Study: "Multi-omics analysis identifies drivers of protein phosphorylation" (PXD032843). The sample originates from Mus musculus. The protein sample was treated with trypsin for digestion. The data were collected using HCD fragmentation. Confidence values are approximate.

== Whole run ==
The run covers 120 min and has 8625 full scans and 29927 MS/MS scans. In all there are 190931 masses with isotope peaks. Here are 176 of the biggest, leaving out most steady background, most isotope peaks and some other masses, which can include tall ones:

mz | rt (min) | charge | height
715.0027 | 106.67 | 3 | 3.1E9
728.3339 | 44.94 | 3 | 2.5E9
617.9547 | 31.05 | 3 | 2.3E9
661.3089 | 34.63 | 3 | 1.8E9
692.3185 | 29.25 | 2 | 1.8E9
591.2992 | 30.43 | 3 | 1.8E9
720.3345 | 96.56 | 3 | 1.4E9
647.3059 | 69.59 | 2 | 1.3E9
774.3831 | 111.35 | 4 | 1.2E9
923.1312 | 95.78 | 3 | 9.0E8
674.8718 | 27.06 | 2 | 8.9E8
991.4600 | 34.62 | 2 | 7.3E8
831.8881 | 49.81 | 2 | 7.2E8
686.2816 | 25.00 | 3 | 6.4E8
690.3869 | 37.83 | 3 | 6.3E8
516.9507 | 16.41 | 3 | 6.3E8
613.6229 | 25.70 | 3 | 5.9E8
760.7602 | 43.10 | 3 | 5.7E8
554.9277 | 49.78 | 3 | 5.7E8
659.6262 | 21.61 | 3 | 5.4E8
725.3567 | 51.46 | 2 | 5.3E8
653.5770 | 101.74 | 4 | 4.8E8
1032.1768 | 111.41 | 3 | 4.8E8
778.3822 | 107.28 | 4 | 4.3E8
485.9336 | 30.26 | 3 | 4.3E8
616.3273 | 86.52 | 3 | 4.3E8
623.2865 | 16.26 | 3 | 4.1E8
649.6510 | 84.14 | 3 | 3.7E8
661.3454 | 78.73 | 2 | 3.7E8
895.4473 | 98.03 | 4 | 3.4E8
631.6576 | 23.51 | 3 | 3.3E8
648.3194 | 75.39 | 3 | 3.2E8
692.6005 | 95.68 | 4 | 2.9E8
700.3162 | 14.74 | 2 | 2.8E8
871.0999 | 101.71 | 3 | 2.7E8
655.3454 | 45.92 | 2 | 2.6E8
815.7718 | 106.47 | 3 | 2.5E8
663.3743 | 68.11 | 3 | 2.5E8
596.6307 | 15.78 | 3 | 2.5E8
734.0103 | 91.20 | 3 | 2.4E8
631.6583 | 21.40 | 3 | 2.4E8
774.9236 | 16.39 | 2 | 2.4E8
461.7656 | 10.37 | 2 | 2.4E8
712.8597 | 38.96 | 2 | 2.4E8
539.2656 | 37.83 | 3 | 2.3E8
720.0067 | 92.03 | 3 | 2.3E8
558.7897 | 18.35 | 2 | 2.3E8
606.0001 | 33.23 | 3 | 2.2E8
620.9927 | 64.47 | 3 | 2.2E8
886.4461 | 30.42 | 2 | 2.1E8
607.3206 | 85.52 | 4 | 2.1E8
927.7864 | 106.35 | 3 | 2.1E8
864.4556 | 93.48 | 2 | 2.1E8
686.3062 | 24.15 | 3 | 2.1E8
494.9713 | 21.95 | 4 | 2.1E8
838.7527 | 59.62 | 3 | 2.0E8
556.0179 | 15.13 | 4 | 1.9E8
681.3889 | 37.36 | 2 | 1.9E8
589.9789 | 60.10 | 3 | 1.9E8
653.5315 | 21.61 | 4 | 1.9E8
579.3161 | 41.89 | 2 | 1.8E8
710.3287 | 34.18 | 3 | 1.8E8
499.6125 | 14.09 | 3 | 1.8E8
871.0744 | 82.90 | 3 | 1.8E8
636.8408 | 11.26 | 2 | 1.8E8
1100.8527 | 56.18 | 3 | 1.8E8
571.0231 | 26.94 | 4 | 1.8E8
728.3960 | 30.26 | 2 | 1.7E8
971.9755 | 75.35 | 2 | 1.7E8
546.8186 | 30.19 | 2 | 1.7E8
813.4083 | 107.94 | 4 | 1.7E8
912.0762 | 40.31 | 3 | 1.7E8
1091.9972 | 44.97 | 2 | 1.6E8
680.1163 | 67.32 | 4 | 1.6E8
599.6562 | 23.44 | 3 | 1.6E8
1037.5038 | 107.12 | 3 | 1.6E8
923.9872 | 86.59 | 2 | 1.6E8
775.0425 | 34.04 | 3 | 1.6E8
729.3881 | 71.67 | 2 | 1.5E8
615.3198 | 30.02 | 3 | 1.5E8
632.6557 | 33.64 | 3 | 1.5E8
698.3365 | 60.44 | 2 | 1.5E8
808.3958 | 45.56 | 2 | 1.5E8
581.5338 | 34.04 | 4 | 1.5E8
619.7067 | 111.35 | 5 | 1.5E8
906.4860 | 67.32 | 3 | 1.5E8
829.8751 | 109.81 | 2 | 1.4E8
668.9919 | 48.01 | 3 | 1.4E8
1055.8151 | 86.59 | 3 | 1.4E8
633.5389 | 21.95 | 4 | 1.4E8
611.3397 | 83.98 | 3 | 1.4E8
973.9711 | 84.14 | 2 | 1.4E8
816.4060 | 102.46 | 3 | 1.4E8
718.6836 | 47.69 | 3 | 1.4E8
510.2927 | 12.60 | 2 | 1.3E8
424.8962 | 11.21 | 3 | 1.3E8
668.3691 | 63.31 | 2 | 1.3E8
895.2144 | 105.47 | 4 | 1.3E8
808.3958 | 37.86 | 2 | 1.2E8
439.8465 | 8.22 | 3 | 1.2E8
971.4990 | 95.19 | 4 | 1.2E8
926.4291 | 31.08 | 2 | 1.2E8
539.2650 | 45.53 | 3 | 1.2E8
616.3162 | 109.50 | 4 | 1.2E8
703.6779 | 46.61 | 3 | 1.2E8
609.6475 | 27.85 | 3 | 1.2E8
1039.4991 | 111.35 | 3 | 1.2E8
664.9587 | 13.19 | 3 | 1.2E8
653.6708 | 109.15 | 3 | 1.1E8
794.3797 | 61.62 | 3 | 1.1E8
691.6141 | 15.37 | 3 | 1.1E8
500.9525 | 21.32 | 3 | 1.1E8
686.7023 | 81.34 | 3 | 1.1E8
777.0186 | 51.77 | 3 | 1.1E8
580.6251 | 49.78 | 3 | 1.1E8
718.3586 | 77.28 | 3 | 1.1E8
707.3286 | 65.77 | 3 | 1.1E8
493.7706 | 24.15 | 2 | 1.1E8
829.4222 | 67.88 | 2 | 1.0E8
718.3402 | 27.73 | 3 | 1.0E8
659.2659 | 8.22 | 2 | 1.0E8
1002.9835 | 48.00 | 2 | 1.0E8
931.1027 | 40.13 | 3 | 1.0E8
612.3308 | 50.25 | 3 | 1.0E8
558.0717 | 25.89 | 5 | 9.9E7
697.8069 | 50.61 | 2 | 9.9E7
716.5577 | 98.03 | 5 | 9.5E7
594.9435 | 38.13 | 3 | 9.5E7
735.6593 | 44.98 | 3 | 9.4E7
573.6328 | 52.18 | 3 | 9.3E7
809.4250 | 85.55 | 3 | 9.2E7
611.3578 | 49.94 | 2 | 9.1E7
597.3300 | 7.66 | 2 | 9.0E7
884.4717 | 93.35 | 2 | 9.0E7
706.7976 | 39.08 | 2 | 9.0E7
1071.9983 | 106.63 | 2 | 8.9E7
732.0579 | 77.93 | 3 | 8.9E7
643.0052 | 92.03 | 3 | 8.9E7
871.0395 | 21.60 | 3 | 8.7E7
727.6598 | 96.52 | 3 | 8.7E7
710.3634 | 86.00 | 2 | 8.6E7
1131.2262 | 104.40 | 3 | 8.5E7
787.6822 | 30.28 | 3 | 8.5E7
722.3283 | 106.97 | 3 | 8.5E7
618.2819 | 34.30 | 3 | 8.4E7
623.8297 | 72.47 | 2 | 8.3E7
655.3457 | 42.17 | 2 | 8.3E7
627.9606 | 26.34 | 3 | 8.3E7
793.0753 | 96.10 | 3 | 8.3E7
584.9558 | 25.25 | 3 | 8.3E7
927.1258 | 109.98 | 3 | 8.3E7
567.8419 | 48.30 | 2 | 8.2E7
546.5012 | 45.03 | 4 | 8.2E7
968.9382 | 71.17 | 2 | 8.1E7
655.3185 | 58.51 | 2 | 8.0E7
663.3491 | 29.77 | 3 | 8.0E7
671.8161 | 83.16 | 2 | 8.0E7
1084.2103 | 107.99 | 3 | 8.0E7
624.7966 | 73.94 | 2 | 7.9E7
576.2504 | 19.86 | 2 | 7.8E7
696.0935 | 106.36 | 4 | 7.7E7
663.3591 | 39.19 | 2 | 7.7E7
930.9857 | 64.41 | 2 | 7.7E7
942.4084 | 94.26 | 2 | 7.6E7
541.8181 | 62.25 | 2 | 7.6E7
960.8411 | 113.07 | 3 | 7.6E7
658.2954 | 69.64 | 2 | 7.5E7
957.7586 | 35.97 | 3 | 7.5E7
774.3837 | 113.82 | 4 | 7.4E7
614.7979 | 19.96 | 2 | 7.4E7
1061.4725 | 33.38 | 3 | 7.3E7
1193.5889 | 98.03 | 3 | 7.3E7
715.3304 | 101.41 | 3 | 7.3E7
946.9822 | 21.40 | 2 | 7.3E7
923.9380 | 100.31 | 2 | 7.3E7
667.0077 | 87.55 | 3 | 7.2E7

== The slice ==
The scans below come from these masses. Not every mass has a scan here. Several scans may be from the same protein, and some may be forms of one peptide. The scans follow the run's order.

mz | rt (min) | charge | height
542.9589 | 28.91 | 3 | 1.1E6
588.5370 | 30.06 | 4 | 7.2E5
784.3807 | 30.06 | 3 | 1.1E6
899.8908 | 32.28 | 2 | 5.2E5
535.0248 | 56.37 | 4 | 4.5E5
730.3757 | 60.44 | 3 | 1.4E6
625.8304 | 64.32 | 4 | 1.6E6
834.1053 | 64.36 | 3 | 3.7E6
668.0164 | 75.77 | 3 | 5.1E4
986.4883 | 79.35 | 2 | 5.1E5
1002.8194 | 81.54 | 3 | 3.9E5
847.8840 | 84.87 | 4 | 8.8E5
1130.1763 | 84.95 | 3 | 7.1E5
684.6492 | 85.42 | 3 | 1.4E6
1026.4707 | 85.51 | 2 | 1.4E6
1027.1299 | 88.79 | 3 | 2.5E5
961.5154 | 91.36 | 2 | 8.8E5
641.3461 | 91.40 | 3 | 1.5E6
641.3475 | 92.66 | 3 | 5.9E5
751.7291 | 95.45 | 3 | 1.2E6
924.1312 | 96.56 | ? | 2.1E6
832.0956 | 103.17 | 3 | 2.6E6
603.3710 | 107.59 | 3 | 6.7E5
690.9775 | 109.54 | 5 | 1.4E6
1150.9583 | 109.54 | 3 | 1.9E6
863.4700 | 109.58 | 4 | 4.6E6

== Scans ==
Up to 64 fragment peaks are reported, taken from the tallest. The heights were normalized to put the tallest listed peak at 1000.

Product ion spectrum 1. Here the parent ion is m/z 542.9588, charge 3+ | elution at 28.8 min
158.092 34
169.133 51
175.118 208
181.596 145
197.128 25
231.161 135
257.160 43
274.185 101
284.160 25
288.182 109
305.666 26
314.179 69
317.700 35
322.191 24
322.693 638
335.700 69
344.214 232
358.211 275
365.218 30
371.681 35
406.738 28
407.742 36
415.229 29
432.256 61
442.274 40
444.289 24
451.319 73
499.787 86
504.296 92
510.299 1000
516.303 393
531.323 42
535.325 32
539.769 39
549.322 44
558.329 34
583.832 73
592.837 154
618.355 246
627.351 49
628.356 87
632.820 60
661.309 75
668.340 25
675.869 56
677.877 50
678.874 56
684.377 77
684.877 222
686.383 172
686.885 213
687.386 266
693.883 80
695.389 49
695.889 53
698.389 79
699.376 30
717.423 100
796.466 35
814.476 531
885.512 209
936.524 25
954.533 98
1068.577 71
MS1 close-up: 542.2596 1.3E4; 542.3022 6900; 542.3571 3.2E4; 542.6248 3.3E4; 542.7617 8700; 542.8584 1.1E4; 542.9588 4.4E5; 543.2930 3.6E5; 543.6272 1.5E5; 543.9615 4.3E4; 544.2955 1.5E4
Peaks accounted for: y1 +R (175.118), y2 +V (274.185), y4 +SA (432.256), y5 +V (531.323), y6 +S (618.355), y7 +V (717.423), y8 +P (814.476), y8++ (407.742), y9 +A (885.512), b1++ +[+304.2071]-R (231.161), b2++ +N (288.182), b3++ +S[+79.9663] (371.681), y1-NH3 (158.092), y2-NH3 (257.160), y4-NH3 (415.229), y8-H2O (796.466), y10-H3PO4 (954.533), y11-H3PO4 (1068.577), b2-NH3 (558.329), b3-H3PO4++ (322.693), b4-H3PO4++ (358.211), b5-H3PO4++ (406.738), b7-H3PO4++ (499.787), b7-H2O++ (539.769), b8-H3PO4++ (549.322), b9-H3PO4++ (592.837), b9-H2O++ (632.820), b10-H3PO4++ (628.356), b10-H2O++ (668.340), prec-H3PO4+++ (510.299), internal-PV-CO (169.133), internal-PV (197.128), internal-PVS (284.160)
Candidate sequences: {"[+304.2071]-RNS[+79.9663]APVSVSAVR": "99%"}

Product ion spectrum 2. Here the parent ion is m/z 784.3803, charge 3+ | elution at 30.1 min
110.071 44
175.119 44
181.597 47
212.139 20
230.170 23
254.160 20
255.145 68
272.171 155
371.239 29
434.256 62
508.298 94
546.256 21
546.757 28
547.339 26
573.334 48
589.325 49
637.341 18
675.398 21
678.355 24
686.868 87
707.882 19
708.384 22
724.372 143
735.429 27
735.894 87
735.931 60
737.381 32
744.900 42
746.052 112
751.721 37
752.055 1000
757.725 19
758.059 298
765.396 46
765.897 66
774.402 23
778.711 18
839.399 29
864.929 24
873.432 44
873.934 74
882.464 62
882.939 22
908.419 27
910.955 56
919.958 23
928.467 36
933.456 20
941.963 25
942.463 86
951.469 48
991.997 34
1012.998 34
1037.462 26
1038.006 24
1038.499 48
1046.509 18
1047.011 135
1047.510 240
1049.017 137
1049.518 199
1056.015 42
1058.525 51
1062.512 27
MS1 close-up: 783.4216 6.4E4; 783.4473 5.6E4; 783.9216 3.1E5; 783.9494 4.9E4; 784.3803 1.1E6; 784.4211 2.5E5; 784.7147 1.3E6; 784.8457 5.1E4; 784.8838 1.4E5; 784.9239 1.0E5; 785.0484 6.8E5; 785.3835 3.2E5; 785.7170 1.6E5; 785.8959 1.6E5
Peaks accounted for: y1 +R (175.119), y2 +P (272.171), y3 +V (371.239), y4 +H (508.298), y5 +E (637.341), y6 +S (724.372), y7 +D (839.399), b1 +[+304.2071]-E (434.256), b2 +I (547.339), b3 +Q (675.398), y2-H2O (254.160), y2-NH3 (255.145), y8-H3PO4 (908.419), y9-H3PO4 (1037.462), b10-H3PO4++ (707.882), b11-H3PO4++ (765.396), b13-H3PO4++ (873.432), b14-H3PO4++ (941.963), prec-H3PO4+++ (751.721), prec-NH3+++ (778.711), immonium H (110.071), b10-H3PO4++ M+1 (708.384), b11-H3PO4++ M+1 (765.897), b13-H3PO4++ M+1 (873.934)
Candidate sequences: {"[+304.2071]-EIQNGTLRES[+79.9663]DSEHVPR": "95%"}

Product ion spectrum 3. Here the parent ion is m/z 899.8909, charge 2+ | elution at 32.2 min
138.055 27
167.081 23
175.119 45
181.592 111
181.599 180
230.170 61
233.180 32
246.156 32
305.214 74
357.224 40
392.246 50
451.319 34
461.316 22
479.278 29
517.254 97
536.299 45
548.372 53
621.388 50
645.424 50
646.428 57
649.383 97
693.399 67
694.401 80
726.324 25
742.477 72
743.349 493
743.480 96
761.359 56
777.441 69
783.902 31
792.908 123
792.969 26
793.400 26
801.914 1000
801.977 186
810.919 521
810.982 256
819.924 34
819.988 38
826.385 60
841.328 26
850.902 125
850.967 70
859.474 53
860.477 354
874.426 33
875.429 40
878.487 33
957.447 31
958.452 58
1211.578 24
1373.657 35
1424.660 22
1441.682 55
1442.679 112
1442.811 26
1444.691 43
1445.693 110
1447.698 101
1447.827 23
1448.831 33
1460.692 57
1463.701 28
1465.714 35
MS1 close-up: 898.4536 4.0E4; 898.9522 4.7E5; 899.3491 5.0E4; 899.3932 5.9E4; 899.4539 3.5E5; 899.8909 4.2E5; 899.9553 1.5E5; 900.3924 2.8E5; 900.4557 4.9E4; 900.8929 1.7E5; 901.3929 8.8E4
Peaks accounted for: y1 +R (175.119), y6 (841.328), b1 +[+304.2071]-S (392.246), b2 +S (479.278), b3 +G (536.299), b4 +L (649.383), b5 +Q (777.441), b6 +T[+79.9663] (958.452), y3-H3PO4 (357.224), y4-H3PO4 (517.254), y6-H3PO4 (743.349), b6-H3PO4 (860.477), a4 (621.388), prec-H3PO4++ (850.902), tag ion (305.214)
Candidate sequences: {"[+304.2071]-SSGLQT[+79.9663]PEC[+57.0215]LS[+79.9663]R": "99%"}

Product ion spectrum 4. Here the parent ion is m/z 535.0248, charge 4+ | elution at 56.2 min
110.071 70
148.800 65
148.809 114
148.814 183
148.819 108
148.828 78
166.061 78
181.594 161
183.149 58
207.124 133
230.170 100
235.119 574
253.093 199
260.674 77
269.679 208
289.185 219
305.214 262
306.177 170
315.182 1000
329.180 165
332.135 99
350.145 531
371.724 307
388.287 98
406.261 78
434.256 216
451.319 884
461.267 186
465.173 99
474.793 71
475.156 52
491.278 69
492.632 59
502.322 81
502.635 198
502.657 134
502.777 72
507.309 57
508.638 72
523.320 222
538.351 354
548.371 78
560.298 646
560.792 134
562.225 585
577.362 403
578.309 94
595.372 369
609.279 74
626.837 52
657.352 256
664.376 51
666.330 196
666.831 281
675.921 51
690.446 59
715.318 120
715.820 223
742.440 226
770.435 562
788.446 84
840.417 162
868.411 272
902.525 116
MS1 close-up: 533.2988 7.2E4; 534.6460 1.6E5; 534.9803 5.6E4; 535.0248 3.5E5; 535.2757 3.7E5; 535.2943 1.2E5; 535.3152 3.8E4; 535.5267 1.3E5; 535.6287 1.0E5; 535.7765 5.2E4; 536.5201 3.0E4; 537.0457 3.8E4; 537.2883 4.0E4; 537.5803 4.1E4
Peaks accounted for: y1 +K[+304.2071] (451.319), y2 +S (538.351), y2++ (269.679), y3 +G (595.372), b1 +[+304.2071]-E (434.256), b2 +G (491.278), b5 +S[+79.9663]PI (868.411), b8++ +PHD (609.279), b10++ +PD (715.318), y2-H2O++ (260.674), y3-H2O (577.362), y3-H2O++ (289.185), y4-H2O (690.446), y6-H2O (902.525), b3-H3PO4 (560.298), b4-H3PO4 (657.352), b5-H3PO4 (770.435), b7-H3PO4++ (502.777), b10-H3PO4++ (666.330), a1 (406.261), a5 (840.417), internal-PH-CO (207.124), internal-PH (235.119), internal-HD (253.093), internal-PHD (350.145), internal-HDPD (465.173), internal-PHDPD (562.225), immonium H (110.071), tag ion (305.214), b10-H3PO4++ M+1 (666.831)
Candidate sequences: {"[+304.2071]-EGS[+79.9663]PIPHDPDLGSK[+304.2071]": "99%"}

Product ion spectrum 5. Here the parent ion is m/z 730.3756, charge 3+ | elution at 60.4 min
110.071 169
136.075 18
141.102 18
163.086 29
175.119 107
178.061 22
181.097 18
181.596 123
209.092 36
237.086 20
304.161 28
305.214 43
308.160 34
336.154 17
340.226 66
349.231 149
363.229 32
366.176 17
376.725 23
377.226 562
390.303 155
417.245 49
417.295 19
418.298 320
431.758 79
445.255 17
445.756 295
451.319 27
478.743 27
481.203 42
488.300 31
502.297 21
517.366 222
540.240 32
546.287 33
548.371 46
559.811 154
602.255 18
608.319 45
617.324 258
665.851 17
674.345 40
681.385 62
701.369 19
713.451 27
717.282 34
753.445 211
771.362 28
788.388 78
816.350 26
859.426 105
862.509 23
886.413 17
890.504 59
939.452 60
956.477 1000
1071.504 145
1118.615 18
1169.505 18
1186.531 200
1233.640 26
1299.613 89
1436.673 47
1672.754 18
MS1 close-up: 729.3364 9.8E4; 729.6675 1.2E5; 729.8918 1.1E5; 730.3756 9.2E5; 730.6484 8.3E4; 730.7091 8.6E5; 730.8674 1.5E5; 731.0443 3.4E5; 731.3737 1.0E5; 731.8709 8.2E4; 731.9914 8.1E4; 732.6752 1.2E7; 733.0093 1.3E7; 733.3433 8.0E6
Peaks accounted for: none made
Candidate sequences: no reliable match

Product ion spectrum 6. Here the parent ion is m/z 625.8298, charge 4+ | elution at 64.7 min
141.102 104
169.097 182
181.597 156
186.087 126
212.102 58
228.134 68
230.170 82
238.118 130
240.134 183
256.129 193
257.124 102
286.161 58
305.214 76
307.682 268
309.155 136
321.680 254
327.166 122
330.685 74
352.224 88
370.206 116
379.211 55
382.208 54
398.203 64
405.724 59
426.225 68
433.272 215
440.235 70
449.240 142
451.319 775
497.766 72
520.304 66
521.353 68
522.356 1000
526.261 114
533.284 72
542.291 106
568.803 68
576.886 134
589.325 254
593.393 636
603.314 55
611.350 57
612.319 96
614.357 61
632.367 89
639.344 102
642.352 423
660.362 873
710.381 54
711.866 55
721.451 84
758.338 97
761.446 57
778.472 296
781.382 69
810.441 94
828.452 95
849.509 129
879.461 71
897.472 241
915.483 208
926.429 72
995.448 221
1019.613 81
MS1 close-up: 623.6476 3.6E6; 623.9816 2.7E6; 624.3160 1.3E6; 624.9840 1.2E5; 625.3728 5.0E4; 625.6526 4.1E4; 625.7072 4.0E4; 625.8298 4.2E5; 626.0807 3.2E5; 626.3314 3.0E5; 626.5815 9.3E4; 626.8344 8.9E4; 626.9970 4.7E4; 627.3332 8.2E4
Peaks accounted for: y1 +K[+304.2071] (451.319), y2 +A (522.356), y3 +A (593.393), y4 +Q (721.451), y5 +G (778.472), y6 +A (849.509), y8 +GL (1019.613), b1 +[+304.2071]-Q (433.272), b2 +S (520.304), b4 +S[+79.9663]A (758.338), b6 +PA (926.429), y5-NH3 (761.446), b3-H3PO4 (589.325), b4-H3PO4 (660.362), b6-H3PO4 (828.452), b7-H3PO4 (915.483), b7-H2O (995.448), internal-AP-CO (141.102), internal-AP (169.097), internal-GQ (186.087), internal-PAS-H2O (238.118), internal-APA (240.134), internal-PAS (256.129), internal-AGQ (257.124), internal-APAS (327.166), internal-LAGQ (370.206), internal-PAASA (398.203), tag ion (305.214)
Candidate sequences: {"[+304.2071]-QSS[+79.9663]APASPAASAAGLAGQAAK[+304.2071]": "90%", "[+304.2071]-QS[+79.9663]SAPASPAASAAGLAGQAAK[+304.2071]": "5%"}

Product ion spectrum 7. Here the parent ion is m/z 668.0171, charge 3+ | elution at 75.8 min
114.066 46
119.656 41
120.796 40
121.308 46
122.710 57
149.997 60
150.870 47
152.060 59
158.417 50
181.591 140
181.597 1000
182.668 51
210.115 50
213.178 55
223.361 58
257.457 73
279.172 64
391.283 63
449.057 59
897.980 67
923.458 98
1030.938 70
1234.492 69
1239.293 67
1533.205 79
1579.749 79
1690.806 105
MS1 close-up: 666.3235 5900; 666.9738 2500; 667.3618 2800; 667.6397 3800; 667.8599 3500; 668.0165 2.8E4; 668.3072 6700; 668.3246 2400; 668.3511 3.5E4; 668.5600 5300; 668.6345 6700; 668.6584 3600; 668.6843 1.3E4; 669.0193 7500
Peaks accounted for: none made
Candidate sequences: unknown

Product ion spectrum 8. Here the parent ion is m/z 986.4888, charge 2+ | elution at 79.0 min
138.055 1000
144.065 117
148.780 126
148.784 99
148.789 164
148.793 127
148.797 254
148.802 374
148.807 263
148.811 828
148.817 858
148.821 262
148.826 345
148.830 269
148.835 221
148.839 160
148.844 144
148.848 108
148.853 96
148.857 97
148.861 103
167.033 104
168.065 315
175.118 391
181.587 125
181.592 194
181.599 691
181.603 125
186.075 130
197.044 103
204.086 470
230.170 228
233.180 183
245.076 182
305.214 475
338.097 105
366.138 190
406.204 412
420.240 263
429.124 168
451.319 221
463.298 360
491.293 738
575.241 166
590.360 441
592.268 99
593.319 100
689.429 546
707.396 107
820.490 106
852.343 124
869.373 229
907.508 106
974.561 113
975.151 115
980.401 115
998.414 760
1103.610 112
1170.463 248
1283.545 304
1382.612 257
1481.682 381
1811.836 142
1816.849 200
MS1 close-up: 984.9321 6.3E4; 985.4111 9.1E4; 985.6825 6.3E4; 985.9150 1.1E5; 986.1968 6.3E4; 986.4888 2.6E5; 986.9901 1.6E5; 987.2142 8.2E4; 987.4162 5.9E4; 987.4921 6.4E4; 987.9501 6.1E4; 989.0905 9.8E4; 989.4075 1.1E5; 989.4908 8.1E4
Peaks accounted for: y1 +R (175.118), y4 +GSS (406.204), y6 +GE (592.268), y8 +NY (869.373), y9 +E (998.414), y11 +GD (1170.463), y12 +I (1283.545), y13 +V (1382.612), y14 +V (1481.682), b1 +[+304.2071]-W (491.293), b2 +V (590.360), b3 +V (689.429), b6 +IGD (974.561), b7 +E (1103.610), y6-NH3 (575.241), y8-NH3 (852.343), y9-H2O (980.401), a1 (463.298), tag ion (305.214)
Candidate sequences: {"[+304.2071]-WVVIGDENYGEGSSR": "99%"}

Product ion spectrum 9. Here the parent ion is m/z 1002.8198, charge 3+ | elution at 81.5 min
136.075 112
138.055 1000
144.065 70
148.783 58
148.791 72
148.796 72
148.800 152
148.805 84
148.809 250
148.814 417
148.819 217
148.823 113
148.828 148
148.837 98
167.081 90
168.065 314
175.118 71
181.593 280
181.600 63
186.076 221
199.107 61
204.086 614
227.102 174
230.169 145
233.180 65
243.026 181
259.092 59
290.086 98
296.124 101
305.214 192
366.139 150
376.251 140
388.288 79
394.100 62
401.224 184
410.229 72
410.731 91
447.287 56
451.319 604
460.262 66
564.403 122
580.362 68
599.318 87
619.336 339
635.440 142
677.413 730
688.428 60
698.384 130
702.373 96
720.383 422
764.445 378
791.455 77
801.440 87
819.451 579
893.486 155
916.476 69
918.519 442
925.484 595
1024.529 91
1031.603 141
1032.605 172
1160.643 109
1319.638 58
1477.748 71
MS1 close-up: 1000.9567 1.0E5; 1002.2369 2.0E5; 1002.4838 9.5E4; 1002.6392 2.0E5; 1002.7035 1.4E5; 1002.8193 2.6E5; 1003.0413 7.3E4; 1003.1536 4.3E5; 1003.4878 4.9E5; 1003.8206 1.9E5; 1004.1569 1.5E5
Peaks accounted for: y1 +K[+304.2071] (451.319), y2 +E (580.362), y3 +P (677.413), y4 +S (764.445), y5 +E (893.486), y6 +M (1024.529), b1 +[+304.2071]-A (376.251), b2 +A (447.287), b4 +GD (619.336), b5 +T (720.383), b6 +V (819.451), b7 +V (918.519), b8 +I (1031.603), b9 +E (1160.643), y9-H3PO4 (1319.638), b5-H2O (702.373), b6-H2O (801.440), a6 (791.455), internal-S[+79.9663]PE (394.100), tag ion (305.214), b8 M+1 (1032.605)
Candidate sequences: {"[+304.2071]-AAGDTVVIENSDIS[+79.9663]PEMESPEK[+304.2071]": "80%", "[+304.2071]-AAGDTVVIENS[+79.9663]DISPEMESPEK[+304.2071]": "15%"}

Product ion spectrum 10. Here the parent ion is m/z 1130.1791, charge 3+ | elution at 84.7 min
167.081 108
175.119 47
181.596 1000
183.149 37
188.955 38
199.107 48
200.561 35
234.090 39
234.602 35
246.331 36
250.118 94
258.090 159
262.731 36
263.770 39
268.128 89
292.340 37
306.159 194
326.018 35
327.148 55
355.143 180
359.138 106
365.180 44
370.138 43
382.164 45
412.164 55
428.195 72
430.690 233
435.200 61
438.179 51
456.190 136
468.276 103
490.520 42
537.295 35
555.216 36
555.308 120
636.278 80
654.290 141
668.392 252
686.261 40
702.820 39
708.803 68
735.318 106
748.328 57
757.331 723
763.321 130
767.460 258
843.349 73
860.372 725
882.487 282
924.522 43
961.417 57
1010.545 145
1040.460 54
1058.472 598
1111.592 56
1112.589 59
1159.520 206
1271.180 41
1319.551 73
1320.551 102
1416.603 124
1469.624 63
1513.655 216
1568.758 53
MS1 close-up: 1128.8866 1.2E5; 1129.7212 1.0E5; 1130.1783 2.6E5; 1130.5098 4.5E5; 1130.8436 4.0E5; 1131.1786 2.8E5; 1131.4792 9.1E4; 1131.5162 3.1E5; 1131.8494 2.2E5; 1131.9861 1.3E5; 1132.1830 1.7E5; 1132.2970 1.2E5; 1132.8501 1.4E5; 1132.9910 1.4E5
Peaks accounted for: y1 +R (175.119), y2 +M (306.159), y3 +E (435.200), y6 +PC[+57.0215]A (763.321), y6++ (382.164), y7 +P (860.372), y7++ (430.690), y8 +T (961.417), y9 +P (1058.472), y10 +T (1159.520), y11 +C[+57.0215] (1319.551), y12 +P (1416.603), y12++ (708.803), y13 +P (1513.655), y13++ (757.331), b1 +[+304.2071]-Y (468.276), b2 +S (555.308), b3 +L (668.392), b4 +V (767.460), b5 +D (882.487), b6 +Q (1010.545), b7 +T (1111.592), y7-NH3 (843.349), y9-H2O (1040.460), y13-H2O++ (748.328), b2-H2O (537.295), internal-TP (199.107), internal-PC[+57.0215] (258.090), internal-PPC[+57.0215] (355.143), internal-PC[+57.0215]T (359.138), internal-PPC[+57.0215]T (456.190), internal-PPC[+57.0215]TPT (654.290), internal-PPC[+57.0215]AEM (686.261), b7 M+1 (1112.589), y11 M+1 (1320.551)
Candidate sequences: {"[+304.2071]-YSLVDQTSGDQS[+79.9663]PLPPC[+57.0215]TPTPPC[+57.0215]AEMR": "70%", "[+304.2071]-YSLVDQTS[+79.9663]GDQSPLPPC[+57.0215]TPTPPC[+57.0215]AEMR": "25%"}

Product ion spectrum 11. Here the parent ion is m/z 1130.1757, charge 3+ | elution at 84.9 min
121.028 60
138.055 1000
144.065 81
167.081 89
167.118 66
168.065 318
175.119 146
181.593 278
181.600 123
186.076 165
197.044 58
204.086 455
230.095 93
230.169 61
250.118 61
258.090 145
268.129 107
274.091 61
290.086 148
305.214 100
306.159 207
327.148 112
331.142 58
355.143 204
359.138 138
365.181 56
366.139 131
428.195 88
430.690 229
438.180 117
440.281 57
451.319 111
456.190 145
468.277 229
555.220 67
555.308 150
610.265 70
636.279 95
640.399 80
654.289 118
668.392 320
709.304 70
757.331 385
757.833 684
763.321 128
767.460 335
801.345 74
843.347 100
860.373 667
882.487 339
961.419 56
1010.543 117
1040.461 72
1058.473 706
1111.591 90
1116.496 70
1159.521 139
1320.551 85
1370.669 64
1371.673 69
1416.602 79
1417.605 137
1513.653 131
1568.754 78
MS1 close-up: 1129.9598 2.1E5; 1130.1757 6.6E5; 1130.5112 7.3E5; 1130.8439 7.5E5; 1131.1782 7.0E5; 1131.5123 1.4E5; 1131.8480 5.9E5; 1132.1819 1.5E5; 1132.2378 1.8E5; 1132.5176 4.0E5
Peaks accounted for: y1 +R (175.119), y2 +M (306.159), y6 (763.321), y7 +P (860.373), y7++ (430.690), y8 +T (961.419), y9 +P (1058.473), y10 +T (1159.521), y12 +PC[+57.0215] (1416.602), y13 +P (1513.653), y13++ (757.331), y25++ (1417.605), b1 +[+304.2071]-Y (468.277), b2 +S (555.308), b3 +L (668.392), b4 +V (767.460), b5 +D (882.487), b6 +Q (1010.543), b7 +T (1111.591), b10 +SGD (1370.669), y7-NH3 (843.347), y9-H2O (1040.461), a1 (440.281), a3 (640.399), internal-PC[+57.0215]-CO (230.095), internal-PC[+57.0215] (258.090), internal-PPC[+57.0215] (355.143), internal-PC[+57.0215]T (359.138), internal-PPC[+57.0215]T (456.190), internal-PPC[+57.0215]AE (555.220), internal-PPC[+57.0215]TPT (654.289), tag ion (305.214), y13++ M+1 (757.833), b10 M+1 (1371.673)
Candidate sequences: {"[+304.2071]-YSLVDQTSGDQS[+79.9663]PLPPC[+57.0215]TPTPPC[+57.0215]AEMR": "95%"}

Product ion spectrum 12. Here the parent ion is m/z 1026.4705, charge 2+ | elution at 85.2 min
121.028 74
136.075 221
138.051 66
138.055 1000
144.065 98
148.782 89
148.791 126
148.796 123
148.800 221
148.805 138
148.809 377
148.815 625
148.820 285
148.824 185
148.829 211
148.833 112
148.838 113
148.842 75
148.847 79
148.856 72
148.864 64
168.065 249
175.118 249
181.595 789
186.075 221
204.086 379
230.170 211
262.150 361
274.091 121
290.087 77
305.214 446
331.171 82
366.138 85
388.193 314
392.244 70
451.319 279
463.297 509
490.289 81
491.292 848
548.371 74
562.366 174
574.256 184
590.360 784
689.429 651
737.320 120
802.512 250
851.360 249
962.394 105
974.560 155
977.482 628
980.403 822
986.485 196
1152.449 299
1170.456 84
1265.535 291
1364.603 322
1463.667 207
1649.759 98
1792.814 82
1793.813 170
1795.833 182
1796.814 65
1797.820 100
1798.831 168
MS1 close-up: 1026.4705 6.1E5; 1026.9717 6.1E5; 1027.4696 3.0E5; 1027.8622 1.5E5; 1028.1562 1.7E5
Relative to scan 8, this peptide measures about 79.96 Da heavier. Shared peaks include scan 8's b1, b2, b3, b6 and y1.
Peaks accounted for: y1 +R (175.118), y2 +S (262.150), b1 +[+304.2071]-W (491.292), b2 +V (590.360), b3 +V (689.429), b4 +I (802.512), b6 +GD (974.560), y3-H3PO4 (331.171), y4-H3PO4 (388.193), y6-H3PO4 (574.256), y7-H3PO4 (737.320), y8-H3PO4 (851.360), y9-H3PO4 (980.403), y11-H3PO4 (1152.449), y12-H3PO4 (1265.535), y13-H3PO4 (1364.603), y14-H3PO4 (1463.667), a1 (463.297), a2 (562.366), prec-H3PO4++ (977.482), immonium Y (136.075), tag ion (305.214)
Candidate sequences: {"[+304.2071]-WVVIGDENYGEGS[+79.9663]SR": "95%"}

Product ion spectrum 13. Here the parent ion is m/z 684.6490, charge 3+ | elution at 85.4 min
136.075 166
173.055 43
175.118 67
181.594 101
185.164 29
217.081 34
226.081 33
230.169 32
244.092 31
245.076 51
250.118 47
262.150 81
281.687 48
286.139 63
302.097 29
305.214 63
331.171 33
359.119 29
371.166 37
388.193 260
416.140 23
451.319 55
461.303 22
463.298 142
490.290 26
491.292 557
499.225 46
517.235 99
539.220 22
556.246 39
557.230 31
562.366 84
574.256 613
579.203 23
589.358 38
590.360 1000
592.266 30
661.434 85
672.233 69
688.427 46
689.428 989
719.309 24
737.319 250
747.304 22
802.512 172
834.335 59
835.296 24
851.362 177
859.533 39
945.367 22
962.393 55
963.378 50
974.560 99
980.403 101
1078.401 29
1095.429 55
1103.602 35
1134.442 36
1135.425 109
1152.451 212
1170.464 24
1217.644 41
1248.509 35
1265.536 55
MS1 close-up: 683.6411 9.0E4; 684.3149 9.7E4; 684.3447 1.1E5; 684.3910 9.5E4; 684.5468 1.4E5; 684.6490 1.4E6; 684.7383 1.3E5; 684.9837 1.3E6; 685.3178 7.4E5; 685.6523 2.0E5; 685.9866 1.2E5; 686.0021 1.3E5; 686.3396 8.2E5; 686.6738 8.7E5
Same neutral mass as scan 12, in a different charge state and at about the same time. Shared peaks include scan 12's b1, b2, b3, b4, b6, y1 and y2.
Peaks accounted for: y1 +R (175.118), y2 +S (262.150), y6 (672.233), y7 +Y (835.296), b1 +[+304.2071]-W (491.292), b2 +V (590.360), b3 +V (689.428), b4 +I (802.512), b5 +G (859.533), b6 +D (974.560), b7 +E (1103.602), b8 +N (1217.644), y3-H3PO4 (331.171), y4-H3PO4 (388.193), y5-H3PO4 (517.235), y6-H3PO4 (574.256), y7-H3PO4 (737.319), y8-H3PO4 (851.362), y9-H3PO4 (980.403), y10-H3PO4 (1095.429), y11-H3PO4 (1152.451), y12-H3PO4 (1265.536), a1 (463.298), a2 (562.366), a3 (661.434), internal-GD (173.055), internal-DE-CO (217.081), internal-EN-H2O (226.081), internal-EN (244.092), internal-DE (245.076), internal-IGD (286.139), internal-GDE (302.097), internal-DEN (359.119), internal-GDEN (416.140), immonium Y (136.075), tag ion (305.214)
Candidate sequences: {"[+304.2071]-WVVIGDENYGEGS[+79.9663]SR": "95%", "[+304.2071]-WVVIGDENYGEGSS[+79.9663]R": "5%"}

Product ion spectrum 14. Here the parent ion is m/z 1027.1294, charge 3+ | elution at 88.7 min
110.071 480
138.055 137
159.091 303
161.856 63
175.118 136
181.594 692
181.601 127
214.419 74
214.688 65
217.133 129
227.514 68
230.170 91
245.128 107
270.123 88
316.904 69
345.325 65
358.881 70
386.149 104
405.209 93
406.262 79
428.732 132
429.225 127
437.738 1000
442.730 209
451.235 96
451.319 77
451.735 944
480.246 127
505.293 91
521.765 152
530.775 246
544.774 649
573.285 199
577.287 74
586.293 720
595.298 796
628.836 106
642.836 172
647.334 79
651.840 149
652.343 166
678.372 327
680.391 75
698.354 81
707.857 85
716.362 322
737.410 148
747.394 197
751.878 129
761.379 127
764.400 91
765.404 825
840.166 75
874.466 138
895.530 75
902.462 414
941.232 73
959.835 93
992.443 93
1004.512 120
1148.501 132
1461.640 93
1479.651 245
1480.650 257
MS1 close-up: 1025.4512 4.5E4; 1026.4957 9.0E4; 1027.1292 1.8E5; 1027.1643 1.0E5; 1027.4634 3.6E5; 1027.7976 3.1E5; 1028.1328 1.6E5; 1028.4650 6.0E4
Peaks accounted for: y1 +R (175.118), y3 +TE (405.209), y5 +LE (647.334), y6 +N (761.379), y8 +C[+57.0215]A (992.443), b1 +[+304.2071]-T (406.262), b4 +TGN (678.372), b5 +S (765.404), b6 +H (902.462), b6++ (451.735), b7++ +W (544.774), b8++ +T (595.298), b9++ +L (651.840), b10++ +E (716.362), b11++ +A (751.878), y10-H3PO4 (1148.501), y13-H3PO4 (1479.651), b5-H2O (747.394), b6-H2O++ (442.730), b8-H2O++ (586.293), b9-H2O++ (642.836), a5 (737.410), a6 (874.466), internal-PF-CO (217.133), internal-PF (245.128), immonium H (110.071), immonium W (159.091), b9++ M+1 (652.343), y13-H3PO4 M+1 (1480.650)
Candidate sequences: {"[+304.2071]-TTGNSHWTLEAPFSSS[+79.9663]C[+57.0215]ANLETER": "50%", "[+304.2071]-TTGNSHWTLEAPFSS[+79.9663]SC[+57.0215]ANLETER": "45%", "[+304.2071]-TTGNSHWTLEAPFS[+79.9663]SSC[+57.0215]ANLETER": "5%"}

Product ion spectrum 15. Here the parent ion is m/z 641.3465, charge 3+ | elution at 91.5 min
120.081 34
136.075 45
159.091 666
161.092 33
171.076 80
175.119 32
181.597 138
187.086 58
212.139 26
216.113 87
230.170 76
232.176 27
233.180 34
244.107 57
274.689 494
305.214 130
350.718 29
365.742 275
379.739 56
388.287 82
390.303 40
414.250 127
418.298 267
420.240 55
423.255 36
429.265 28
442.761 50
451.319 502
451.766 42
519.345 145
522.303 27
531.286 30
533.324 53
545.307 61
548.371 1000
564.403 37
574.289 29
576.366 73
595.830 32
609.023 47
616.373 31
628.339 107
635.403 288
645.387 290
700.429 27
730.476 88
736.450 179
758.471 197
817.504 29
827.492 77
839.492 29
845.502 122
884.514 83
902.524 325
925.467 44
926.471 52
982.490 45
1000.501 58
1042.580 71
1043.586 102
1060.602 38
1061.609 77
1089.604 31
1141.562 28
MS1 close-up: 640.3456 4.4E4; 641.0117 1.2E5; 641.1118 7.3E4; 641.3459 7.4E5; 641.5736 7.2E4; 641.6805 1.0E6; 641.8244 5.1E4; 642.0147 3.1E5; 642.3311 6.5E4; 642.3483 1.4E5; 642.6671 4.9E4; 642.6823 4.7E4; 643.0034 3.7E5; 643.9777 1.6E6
Peaks accounted for: y1 +K[+304.2071] (451.319), y2 +P (548.371), y2++ (274.689), y3 +S (635.403), y4 +T (736.450), b1 +[+304.2071]-L (418.298), b2 +T (519.345), b3 +G (576.366), b7 (1000.501), b4-H3PO4 (645.387), b5-H3PO4 (758.471), b6-H3PO4 (845.502), b6-H2O (925.467), b7-H3PO4 (902.524), b7-H2O (982.490), a1 (390.303), internal-GW-CO (216.113), internal-GW (244.107), immonium W (159.091), tag ion (305.214), b6-H2O M+1 (926.471)
Candidate sequences: {"[+304.2071]-LTGS[+79.9663]LSGWTSPK[+304.2071]": "99%"}

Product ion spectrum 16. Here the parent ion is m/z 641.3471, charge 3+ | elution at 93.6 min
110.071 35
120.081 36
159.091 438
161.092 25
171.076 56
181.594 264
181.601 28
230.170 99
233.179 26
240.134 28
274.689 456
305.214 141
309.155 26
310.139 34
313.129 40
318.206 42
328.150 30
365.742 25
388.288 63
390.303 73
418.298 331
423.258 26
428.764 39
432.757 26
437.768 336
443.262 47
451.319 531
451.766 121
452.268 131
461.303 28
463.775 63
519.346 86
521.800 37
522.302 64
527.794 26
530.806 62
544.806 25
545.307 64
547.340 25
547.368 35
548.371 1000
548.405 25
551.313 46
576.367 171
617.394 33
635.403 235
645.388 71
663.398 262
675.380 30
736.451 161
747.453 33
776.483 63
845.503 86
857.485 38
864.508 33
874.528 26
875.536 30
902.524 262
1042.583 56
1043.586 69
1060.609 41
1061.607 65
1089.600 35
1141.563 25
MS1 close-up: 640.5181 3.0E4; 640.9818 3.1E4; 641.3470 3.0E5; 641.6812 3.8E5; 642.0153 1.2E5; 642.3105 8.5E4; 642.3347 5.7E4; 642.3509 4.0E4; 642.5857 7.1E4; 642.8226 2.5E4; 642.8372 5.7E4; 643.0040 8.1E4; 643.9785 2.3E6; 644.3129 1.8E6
Same precursor as scan 15, but 2 min later. A modification may sit on another residue here, which would move the fragments between the two sites. The peaks in common include that scan's b1, b2, b3, y1, y2, y2++, y3 and y4.
Peaks accounted for: y1 +K[+304.2071] (451.319), y2 +P (548.371), y2++ (274.689), y3 +S (635.403), y3++ (318.206), y4 +T (736.451), b1 +[+304.2071]-L (418.298), b2 +T (519.346), b3 +G (576.367), b4 +S (663.398), b5 +L (776.483), y3-H2O (617.394), b4-H2O (645.388), b6-H3PO4 (845.503), b7-H3PO4 (902.524), a1 (390.303), immonium W (159.091), tag ion (305.214)
Candidate sequences: {"[+304.2071]-LTGSLS[+79.9663]GWTSPK[+304.2071]": "99%"}

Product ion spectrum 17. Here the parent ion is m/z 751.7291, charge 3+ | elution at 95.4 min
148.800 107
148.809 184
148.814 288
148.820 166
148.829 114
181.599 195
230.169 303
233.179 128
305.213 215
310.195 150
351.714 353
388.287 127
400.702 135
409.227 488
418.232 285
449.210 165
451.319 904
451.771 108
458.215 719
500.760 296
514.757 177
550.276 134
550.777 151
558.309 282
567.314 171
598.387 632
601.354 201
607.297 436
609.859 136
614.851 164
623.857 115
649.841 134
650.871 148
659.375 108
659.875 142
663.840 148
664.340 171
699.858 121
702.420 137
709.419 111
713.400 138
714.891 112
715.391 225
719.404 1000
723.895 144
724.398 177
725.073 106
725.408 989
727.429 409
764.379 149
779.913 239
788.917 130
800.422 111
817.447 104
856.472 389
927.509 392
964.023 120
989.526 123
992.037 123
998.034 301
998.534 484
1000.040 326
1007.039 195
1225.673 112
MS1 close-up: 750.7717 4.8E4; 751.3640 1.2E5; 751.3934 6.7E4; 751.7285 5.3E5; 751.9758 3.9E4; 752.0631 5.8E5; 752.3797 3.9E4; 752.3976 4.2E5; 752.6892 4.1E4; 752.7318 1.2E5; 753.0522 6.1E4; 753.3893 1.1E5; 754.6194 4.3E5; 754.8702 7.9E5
Peaks accounted for: y1 +K[+304.2071] (451.319), y2 +F (598.387), y3 +E (727.429), y4 +E (856.472), y5 +A (927.509), y8 +ANL (1225.673), b3++ +[+304.2071]-TGR (310.195), b4++ +T[+79.9663] (400.702), b5++ +D (458.215), b6++ +I (514.757), b7++ +A (550.276), b8++ +N (607.297), b9++ +L (663.840), y3-H2O (709.419), b4-H3PO4 (702.420), b4-H3PO4++ (351.714), b5-H3PO4 (817.447), b5-H3PO4++ (409.227), b5-H2O++ (449.210), b8-H3PO4++ (558.309), b9-H3PO4++ (614.851), b11-H3PO4++ (714.891), tag ion (305.213), b7++ M+1 (550.777), b9++ M+1 (664.340)
Candidate sequences: {"[+304.2071]-TGRT[+79.9663]DIANLAEEFK[+304.2071]": "95%"}

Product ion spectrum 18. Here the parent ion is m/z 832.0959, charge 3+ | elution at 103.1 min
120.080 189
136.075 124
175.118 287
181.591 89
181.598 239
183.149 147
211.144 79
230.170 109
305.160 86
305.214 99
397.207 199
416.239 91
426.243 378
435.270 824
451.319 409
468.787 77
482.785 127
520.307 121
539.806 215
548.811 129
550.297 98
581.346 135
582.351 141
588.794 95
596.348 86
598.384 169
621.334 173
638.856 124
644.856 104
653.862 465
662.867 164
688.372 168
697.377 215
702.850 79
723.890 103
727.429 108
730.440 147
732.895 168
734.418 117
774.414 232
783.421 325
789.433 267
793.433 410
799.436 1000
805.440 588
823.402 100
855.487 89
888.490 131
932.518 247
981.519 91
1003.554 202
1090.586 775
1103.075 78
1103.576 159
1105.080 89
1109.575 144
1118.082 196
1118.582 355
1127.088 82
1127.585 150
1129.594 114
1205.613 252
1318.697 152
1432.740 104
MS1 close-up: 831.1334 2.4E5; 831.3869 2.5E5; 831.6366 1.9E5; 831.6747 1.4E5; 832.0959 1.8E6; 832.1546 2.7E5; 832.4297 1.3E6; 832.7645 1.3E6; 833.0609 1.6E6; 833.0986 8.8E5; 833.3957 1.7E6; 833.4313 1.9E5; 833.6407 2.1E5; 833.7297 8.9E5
Peaks accounted for: y1 +R (175.118), y3 +LF (435.270), y4 +D (550.297), y5 +A (621.334), y6 +I (734.418), y7++ +P (416.239), y8 +T (932.518), y9 +A (1003.554), y10 +S (1090.586), y11 +D (1205.613), y12 +L (1318.697), y13 +N (1432.740), b7++ (588.794), b9++ +LD (702.850), y2-NH3 (305.160), b2-NH3 (581.346), b5-H3PO4++ (426.243), b6-H3PO4++ (482.785), b7-H3PO4++ (539.806), b8-H3PO4++ (596.348), b9-H3PO4++ (653.862), b10-H3PO4++ (697.377), b11-H3PO4++ (732.895), b12-H3PO4++ (783.421), b12-H2O++ (823.402), b14-H3PO4++ (888.490), b16-H3PO4++ (981.519), prec-H3PO4+++ (799.436), internal-PI-CO (183.149), internal-PI (211.144), internal-PIAD (397.207), immonium F (120.080), tag ion (305.214)
Candidate sequences: {"[+304.2071]-HRPSS[+79.9663]LNLDSATPIADLFR": "80%", "[+304.2071]-HRPS[+79.9663]SLNLDSATPIADLFR": "15%"}

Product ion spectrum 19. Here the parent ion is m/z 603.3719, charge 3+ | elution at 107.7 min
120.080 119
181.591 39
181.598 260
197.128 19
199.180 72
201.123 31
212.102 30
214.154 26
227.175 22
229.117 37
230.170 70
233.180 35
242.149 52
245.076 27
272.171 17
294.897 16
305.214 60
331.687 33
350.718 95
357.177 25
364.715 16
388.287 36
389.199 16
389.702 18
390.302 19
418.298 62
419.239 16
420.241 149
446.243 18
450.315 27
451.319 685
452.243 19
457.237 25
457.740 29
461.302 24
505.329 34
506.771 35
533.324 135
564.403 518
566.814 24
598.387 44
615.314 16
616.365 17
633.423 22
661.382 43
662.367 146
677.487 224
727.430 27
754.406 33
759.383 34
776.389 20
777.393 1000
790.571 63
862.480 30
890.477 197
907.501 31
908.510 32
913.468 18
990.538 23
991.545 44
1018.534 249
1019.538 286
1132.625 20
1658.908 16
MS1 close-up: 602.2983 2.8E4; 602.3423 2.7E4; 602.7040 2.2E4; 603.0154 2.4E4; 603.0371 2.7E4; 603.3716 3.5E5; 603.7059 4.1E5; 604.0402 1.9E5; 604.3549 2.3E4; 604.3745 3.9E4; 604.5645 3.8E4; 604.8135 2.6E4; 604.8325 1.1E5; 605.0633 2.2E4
Peaks accounted for: y1 +K[+304.2071] (451.319), y2 +I (564.403), y3 +L (677.487), y4 +I (790.571), b1 +[+304.2071]-D (420.241), b2 +L (533.324), b3 +E (662.367), b4 +D (777.393), b5 +L (890.477), b6 +Q (1018.534), b4-H2O (759.383), a2 (505.329), a5 (862.480), a6 (990.538), internal-IL-CO (199.180), internal-DL-CO (201.123), internal-LQ-CO (214.154), internal-IL (227.175), internal-DL (229.117), internal-LQ (242.149), internal-ED (245.076), internal-DLQ (357.177), tag ion (305.214), b6 M+1 (1019.538)
Candidate sequences: {"[+304.2071]-DLEDLQILIK[+304.2071]": "99%"}

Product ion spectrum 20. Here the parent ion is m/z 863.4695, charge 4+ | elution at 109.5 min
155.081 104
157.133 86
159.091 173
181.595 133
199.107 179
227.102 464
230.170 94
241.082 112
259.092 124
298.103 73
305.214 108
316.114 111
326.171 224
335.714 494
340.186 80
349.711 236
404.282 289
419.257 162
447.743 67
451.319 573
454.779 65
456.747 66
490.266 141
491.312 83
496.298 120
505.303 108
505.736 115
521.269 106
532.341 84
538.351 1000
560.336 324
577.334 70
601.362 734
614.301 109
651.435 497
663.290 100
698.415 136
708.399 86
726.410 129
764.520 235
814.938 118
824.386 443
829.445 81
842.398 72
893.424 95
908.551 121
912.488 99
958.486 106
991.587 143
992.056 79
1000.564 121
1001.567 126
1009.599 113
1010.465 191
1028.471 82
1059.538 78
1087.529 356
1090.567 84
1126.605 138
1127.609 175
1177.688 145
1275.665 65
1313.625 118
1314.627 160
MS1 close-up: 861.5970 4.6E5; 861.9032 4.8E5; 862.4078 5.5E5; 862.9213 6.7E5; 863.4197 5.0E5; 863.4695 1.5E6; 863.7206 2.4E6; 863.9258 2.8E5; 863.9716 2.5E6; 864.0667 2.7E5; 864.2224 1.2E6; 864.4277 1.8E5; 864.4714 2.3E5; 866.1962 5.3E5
Peaks accounted for: y1 +K[+304.2071] (451.319), y2 +S (538.351), y3 +L (651.435), y4 +L (764.520), b1 +[+304.2071]-N (419.257), b2 +L (532.341), b9 (1275.665), b3-H3PO4 (601.362), b4-H3PO4 (698.415), b6-H3PO4 (908.551), b7-H3PO4 (1009.599), b9-H3PO4 (1177.688), internal-PEV (326.171), internal-PLE (340.186), internal-PPPPT (490.266), internal-PPLTPA (577.334), tag ion (305.214)
Candidate sequences: {"[+304.2071]-NLS[+79.9663]PPLTPAPPPPTPLEEEPEVLLSK[+304.2071]": "90%"}

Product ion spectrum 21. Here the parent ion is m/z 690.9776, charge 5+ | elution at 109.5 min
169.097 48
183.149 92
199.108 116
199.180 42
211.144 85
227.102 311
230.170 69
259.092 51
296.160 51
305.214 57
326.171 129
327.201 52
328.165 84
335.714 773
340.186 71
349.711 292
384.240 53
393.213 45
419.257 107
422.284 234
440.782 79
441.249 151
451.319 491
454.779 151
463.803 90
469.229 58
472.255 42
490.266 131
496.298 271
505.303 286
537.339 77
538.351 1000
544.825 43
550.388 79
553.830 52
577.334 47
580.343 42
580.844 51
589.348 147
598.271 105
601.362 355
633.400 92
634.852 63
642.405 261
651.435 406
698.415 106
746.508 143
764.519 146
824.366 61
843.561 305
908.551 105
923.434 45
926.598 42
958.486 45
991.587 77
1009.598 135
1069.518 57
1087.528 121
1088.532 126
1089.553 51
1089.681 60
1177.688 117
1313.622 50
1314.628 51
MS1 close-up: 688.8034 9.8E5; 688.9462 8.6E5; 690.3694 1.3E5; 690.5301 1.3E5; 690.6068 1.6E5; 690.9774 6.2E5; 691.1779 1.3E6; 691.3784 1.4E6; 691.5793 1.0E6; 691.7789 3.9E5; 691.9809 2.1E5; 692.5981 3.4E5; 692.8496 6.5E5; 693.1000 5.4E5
The same neutral mass as scan 20, in a different charge state and at about the same time. The peaks in common include that scan's b1, y1, y2, y3 and y4.
Peaks accounted for: y1 +K[+304.2071] (451.319), y2 +S (538.351), y3 +L (651.435), y4 +L (764.519), y7 +PEV (1089.681), b1 +[+304.2071]-N (419.257), y4-H2O (746.508), b3-H3PO4 (601.362), b4-H3PO4 (698.415), b6-H3PO4 (908.551), b7-H3PO4 (1009.598), b9-H3PO4 (1177.688), internal-PPT (296.160), internal-PEV (326.171), internal-PLE (340.186), internal-PPPT (393.213), internal-PLEE (469.229), internal-PPPPT (490.266), internal-PPLTPA (577.334), internal-PLEEE (598.271), tag ion (305.214)
Candidate sequences: {"[+304.2071]-NLS[+79.9663]PPLTPAPPPPTPLEEEPEVLLSK[+304.2071]": "90%"}

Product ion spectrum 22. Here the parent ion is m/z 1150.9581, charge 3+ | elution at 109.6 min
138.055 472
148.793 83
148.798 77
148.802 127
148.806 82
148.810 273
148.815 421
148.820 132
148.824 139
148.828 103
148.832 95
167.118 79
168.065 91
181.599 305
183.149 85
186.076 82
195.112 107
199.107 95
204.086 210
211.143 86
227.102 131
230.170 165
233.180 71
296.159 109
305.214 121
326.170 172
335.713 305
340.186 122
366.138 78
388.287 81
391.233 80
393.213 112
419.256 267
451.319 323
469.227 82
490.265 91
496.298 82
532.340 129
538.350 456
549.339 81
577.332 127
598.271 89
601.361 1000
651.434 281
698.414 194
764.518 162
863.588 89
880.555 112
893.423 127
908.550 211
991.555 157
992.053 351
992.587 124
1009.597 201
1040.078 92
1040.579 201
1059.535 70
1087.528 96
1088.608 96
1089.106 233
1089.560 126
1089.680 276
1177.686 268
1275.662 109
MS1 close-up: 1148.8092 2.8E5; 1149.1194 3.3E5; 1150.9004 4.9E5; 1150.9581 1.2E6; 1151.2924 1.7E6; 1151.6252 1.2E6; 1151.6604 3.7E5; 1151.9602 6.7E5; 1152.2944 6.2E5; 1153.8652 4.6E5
The same neutral mass as scan 21, at another charge and at about the same time. The peaks in common include that scan's b1, y1, y2, y3, y4 and y7.
Peaks accounted for: y1 +K[+304.2071] (451.319), y2 +S (538.350), y3 +L (651.434), y4 +L (764.518), y5 +V (863.588), y7 +PE (1089.680), y15++ (991.555), y16++ +P (1040.078), y17++ +P (1088.608), b1 +[+304.2071]-N (419.256), b2 +L (532.340), b9 (1275.662), b3-H3PO4 (601.361), b4-H3PO4 (698.414), b6-H3PO4 (908.550), b7-H3PO4 (1009.597), b7-H2O (1089.560), b9-H3PO4 (1177.686), internal-PP-CO (167.118), internal-PL-CO (183.149), internal-PP (195.112), internal-TP (199.107), internal-PL (211.143), internal-EP (227.102), internal-PPT (296.159), internal-PEV (326.170), internal-PLE (340.186), internal-PPPT (393.213), internal-PLEE (469.227), internal-PPPPT (490.265), internal-PPLTPA (577.332), internal-PLEEE (598.271), tag ion (305.214), y15++ M+1 (992.053), y16++ M+1 (1040.579), y17++ M+1 (1089.106)
Candidate sequences: {"[+304.2071]-NLS[+79.9663]PPLTPAPPPPTPLEEEPEVLLSK[+304.2071]": "99%"}

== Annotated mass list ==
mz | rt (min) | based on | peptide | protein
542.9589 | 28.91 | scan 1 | [+304.2071]-RNS[+79.9663]APVSVSAVR | Arhgap31
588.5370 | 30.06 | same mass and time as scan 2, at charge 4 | [+304.2071]-EIQNGTLRES[+79.9663]DSEHVPR | Ktn1
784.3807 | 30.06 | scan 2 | [+304.2071]-EIQNGTLRES[+79.9663]DSEHVPR | Ktn1
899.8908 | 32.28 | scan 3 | [+304.2071]-SSGLQT[+79.9663]PEC[+57.0215]LS[+79.9663]R | Foxk1
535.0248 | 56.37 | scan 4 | [+304.2071]-EGS[+79.9663]PIPHDPDLGSK[+304.2071] | Foxk1
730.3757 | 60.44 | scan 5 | not assigned | -
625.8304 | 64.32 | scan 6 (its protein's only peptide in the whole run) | [+304.2071]-QSS[+79.9663]APASPAASAAGLAGQAAK[+304.2071] (site uncertain) | Camk2g (rests on one peptide)
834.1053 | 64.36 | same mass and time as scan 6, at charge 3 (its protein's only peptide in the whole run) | [+304.2071]-QSS[+79.9663]APASPAASAAGLAGQAAK[+304.2071] (site uncertain) | Camk2g (rests on one peptide)
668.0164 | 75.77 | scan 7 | not assigned | -
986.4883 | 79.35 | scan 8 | [+304.2071]-WVVIGDENYGEGSSR | Aco2
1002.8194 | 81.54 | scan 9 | [+304.2071]-AAGDTVVIENSDIS[+79.9663]PEMESPEK[+304.2071] (site uncertain) | Ktn1
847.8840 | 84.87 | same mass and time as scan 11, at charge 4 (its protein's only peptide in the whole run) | [+304.2071]-YSLVDQTSGDQS[+79.9663]PLPPC[+57.0215]TPTPPC[+57.0215]AEMR | Ptpn11 (rests on one peptide)
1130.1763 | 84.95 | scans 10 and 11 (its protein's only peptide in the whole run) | [+304.2071]-YSLVDQTSGDQS[+79.9663]PLPPC[+57.0215]TPTPPC[+57.0215]AEMR | Ptpn11 (rests on one peptide)
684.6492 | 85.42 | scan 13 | [+304.2071]-WVVIGDENYGEGS[+79.9663]SR (site uncertain) | Aco2
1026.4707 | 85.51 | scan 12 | [+304.2071]-WVVIGDENYGEGS[+79.9663]SR | Aco2
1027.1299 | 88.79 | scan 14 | [+304.2071]-TTGNSHWTLEAPFSSS[+79.9663]C[+57.0215]ANLETER (site uncertain) | Arhgap31
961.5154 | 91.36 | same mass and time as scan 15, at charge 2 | [+304.2071]-LTGS[+79.9663]LSGWTSPK[+304.2071] | Aco2
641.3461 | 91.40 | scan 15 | [+304.2071]-LTGS[+79.9663]LSGWTSPK[+304.2071] | Aco2
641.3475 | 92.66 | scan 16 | [+304.2071]-LTGSLS[+79.9663]GWTSPK[+304.2071] | Aco2
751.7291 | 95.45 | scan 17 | [+304.2071]-TGRT[+79.9663]DIANLAEEFK[+304.2071] | Aco2
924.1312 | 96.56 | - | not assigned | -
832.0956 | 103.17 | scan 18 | [+304.2071]-HRPSS[+79.9663]LNLDSATPIADLFR (site uncertain) | Arhgap31
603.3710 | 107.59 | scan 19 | [+304.2071]-DLEDLQILIK[+304.2071] | Aco2
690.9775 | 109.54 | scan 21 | [+304.2071]-NLS[+79.9663]PPLTPAPPPPTPLEEEPEVLLSK[+304.2071] | Arhgap31
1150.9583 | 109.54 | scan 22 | [+304.2071]-NLS[+79.9663]PPLTPAPPPPTPLEEEPEVLLSK[+304.2071] | Arhgap31
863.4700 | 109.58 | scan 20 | [+304.2071]-NLS[+79.9663]PPLTPAPPPPTPLEEEPEVLLSK[+304.2071] | Arhgap31

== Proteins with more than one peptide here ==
- Scans 1, 14, 18, 20, 21 and 22: 4 peptides of Rho GTPase-activating protein 31 (Arhgap31, A6X8Z5). These scans cover residues 763-788, 946-969, 1089-1107 and 1161-1172 of its 1425 residues.
- Scans 2 and 9: 2 peptides of Kinectin (Ktn1, Q61595). These scans cover residues 66-82 and 1277-1298 of its 1327 residues.
- Scans 3 and 4: 2 peptides of Forkhead box protein K1 (Foxk1, P42128). These scans cover residues 417-442 of its 719 residues.
- Scans 8, 12, 13, 15, 16, 17 and 19: 4 peptides of Aconitate hydratase, mitochondrial (Aco2, Q99KI0). These scans cover residues 234-245, 310-323, 578-587 and 657-671 of its 780 residues.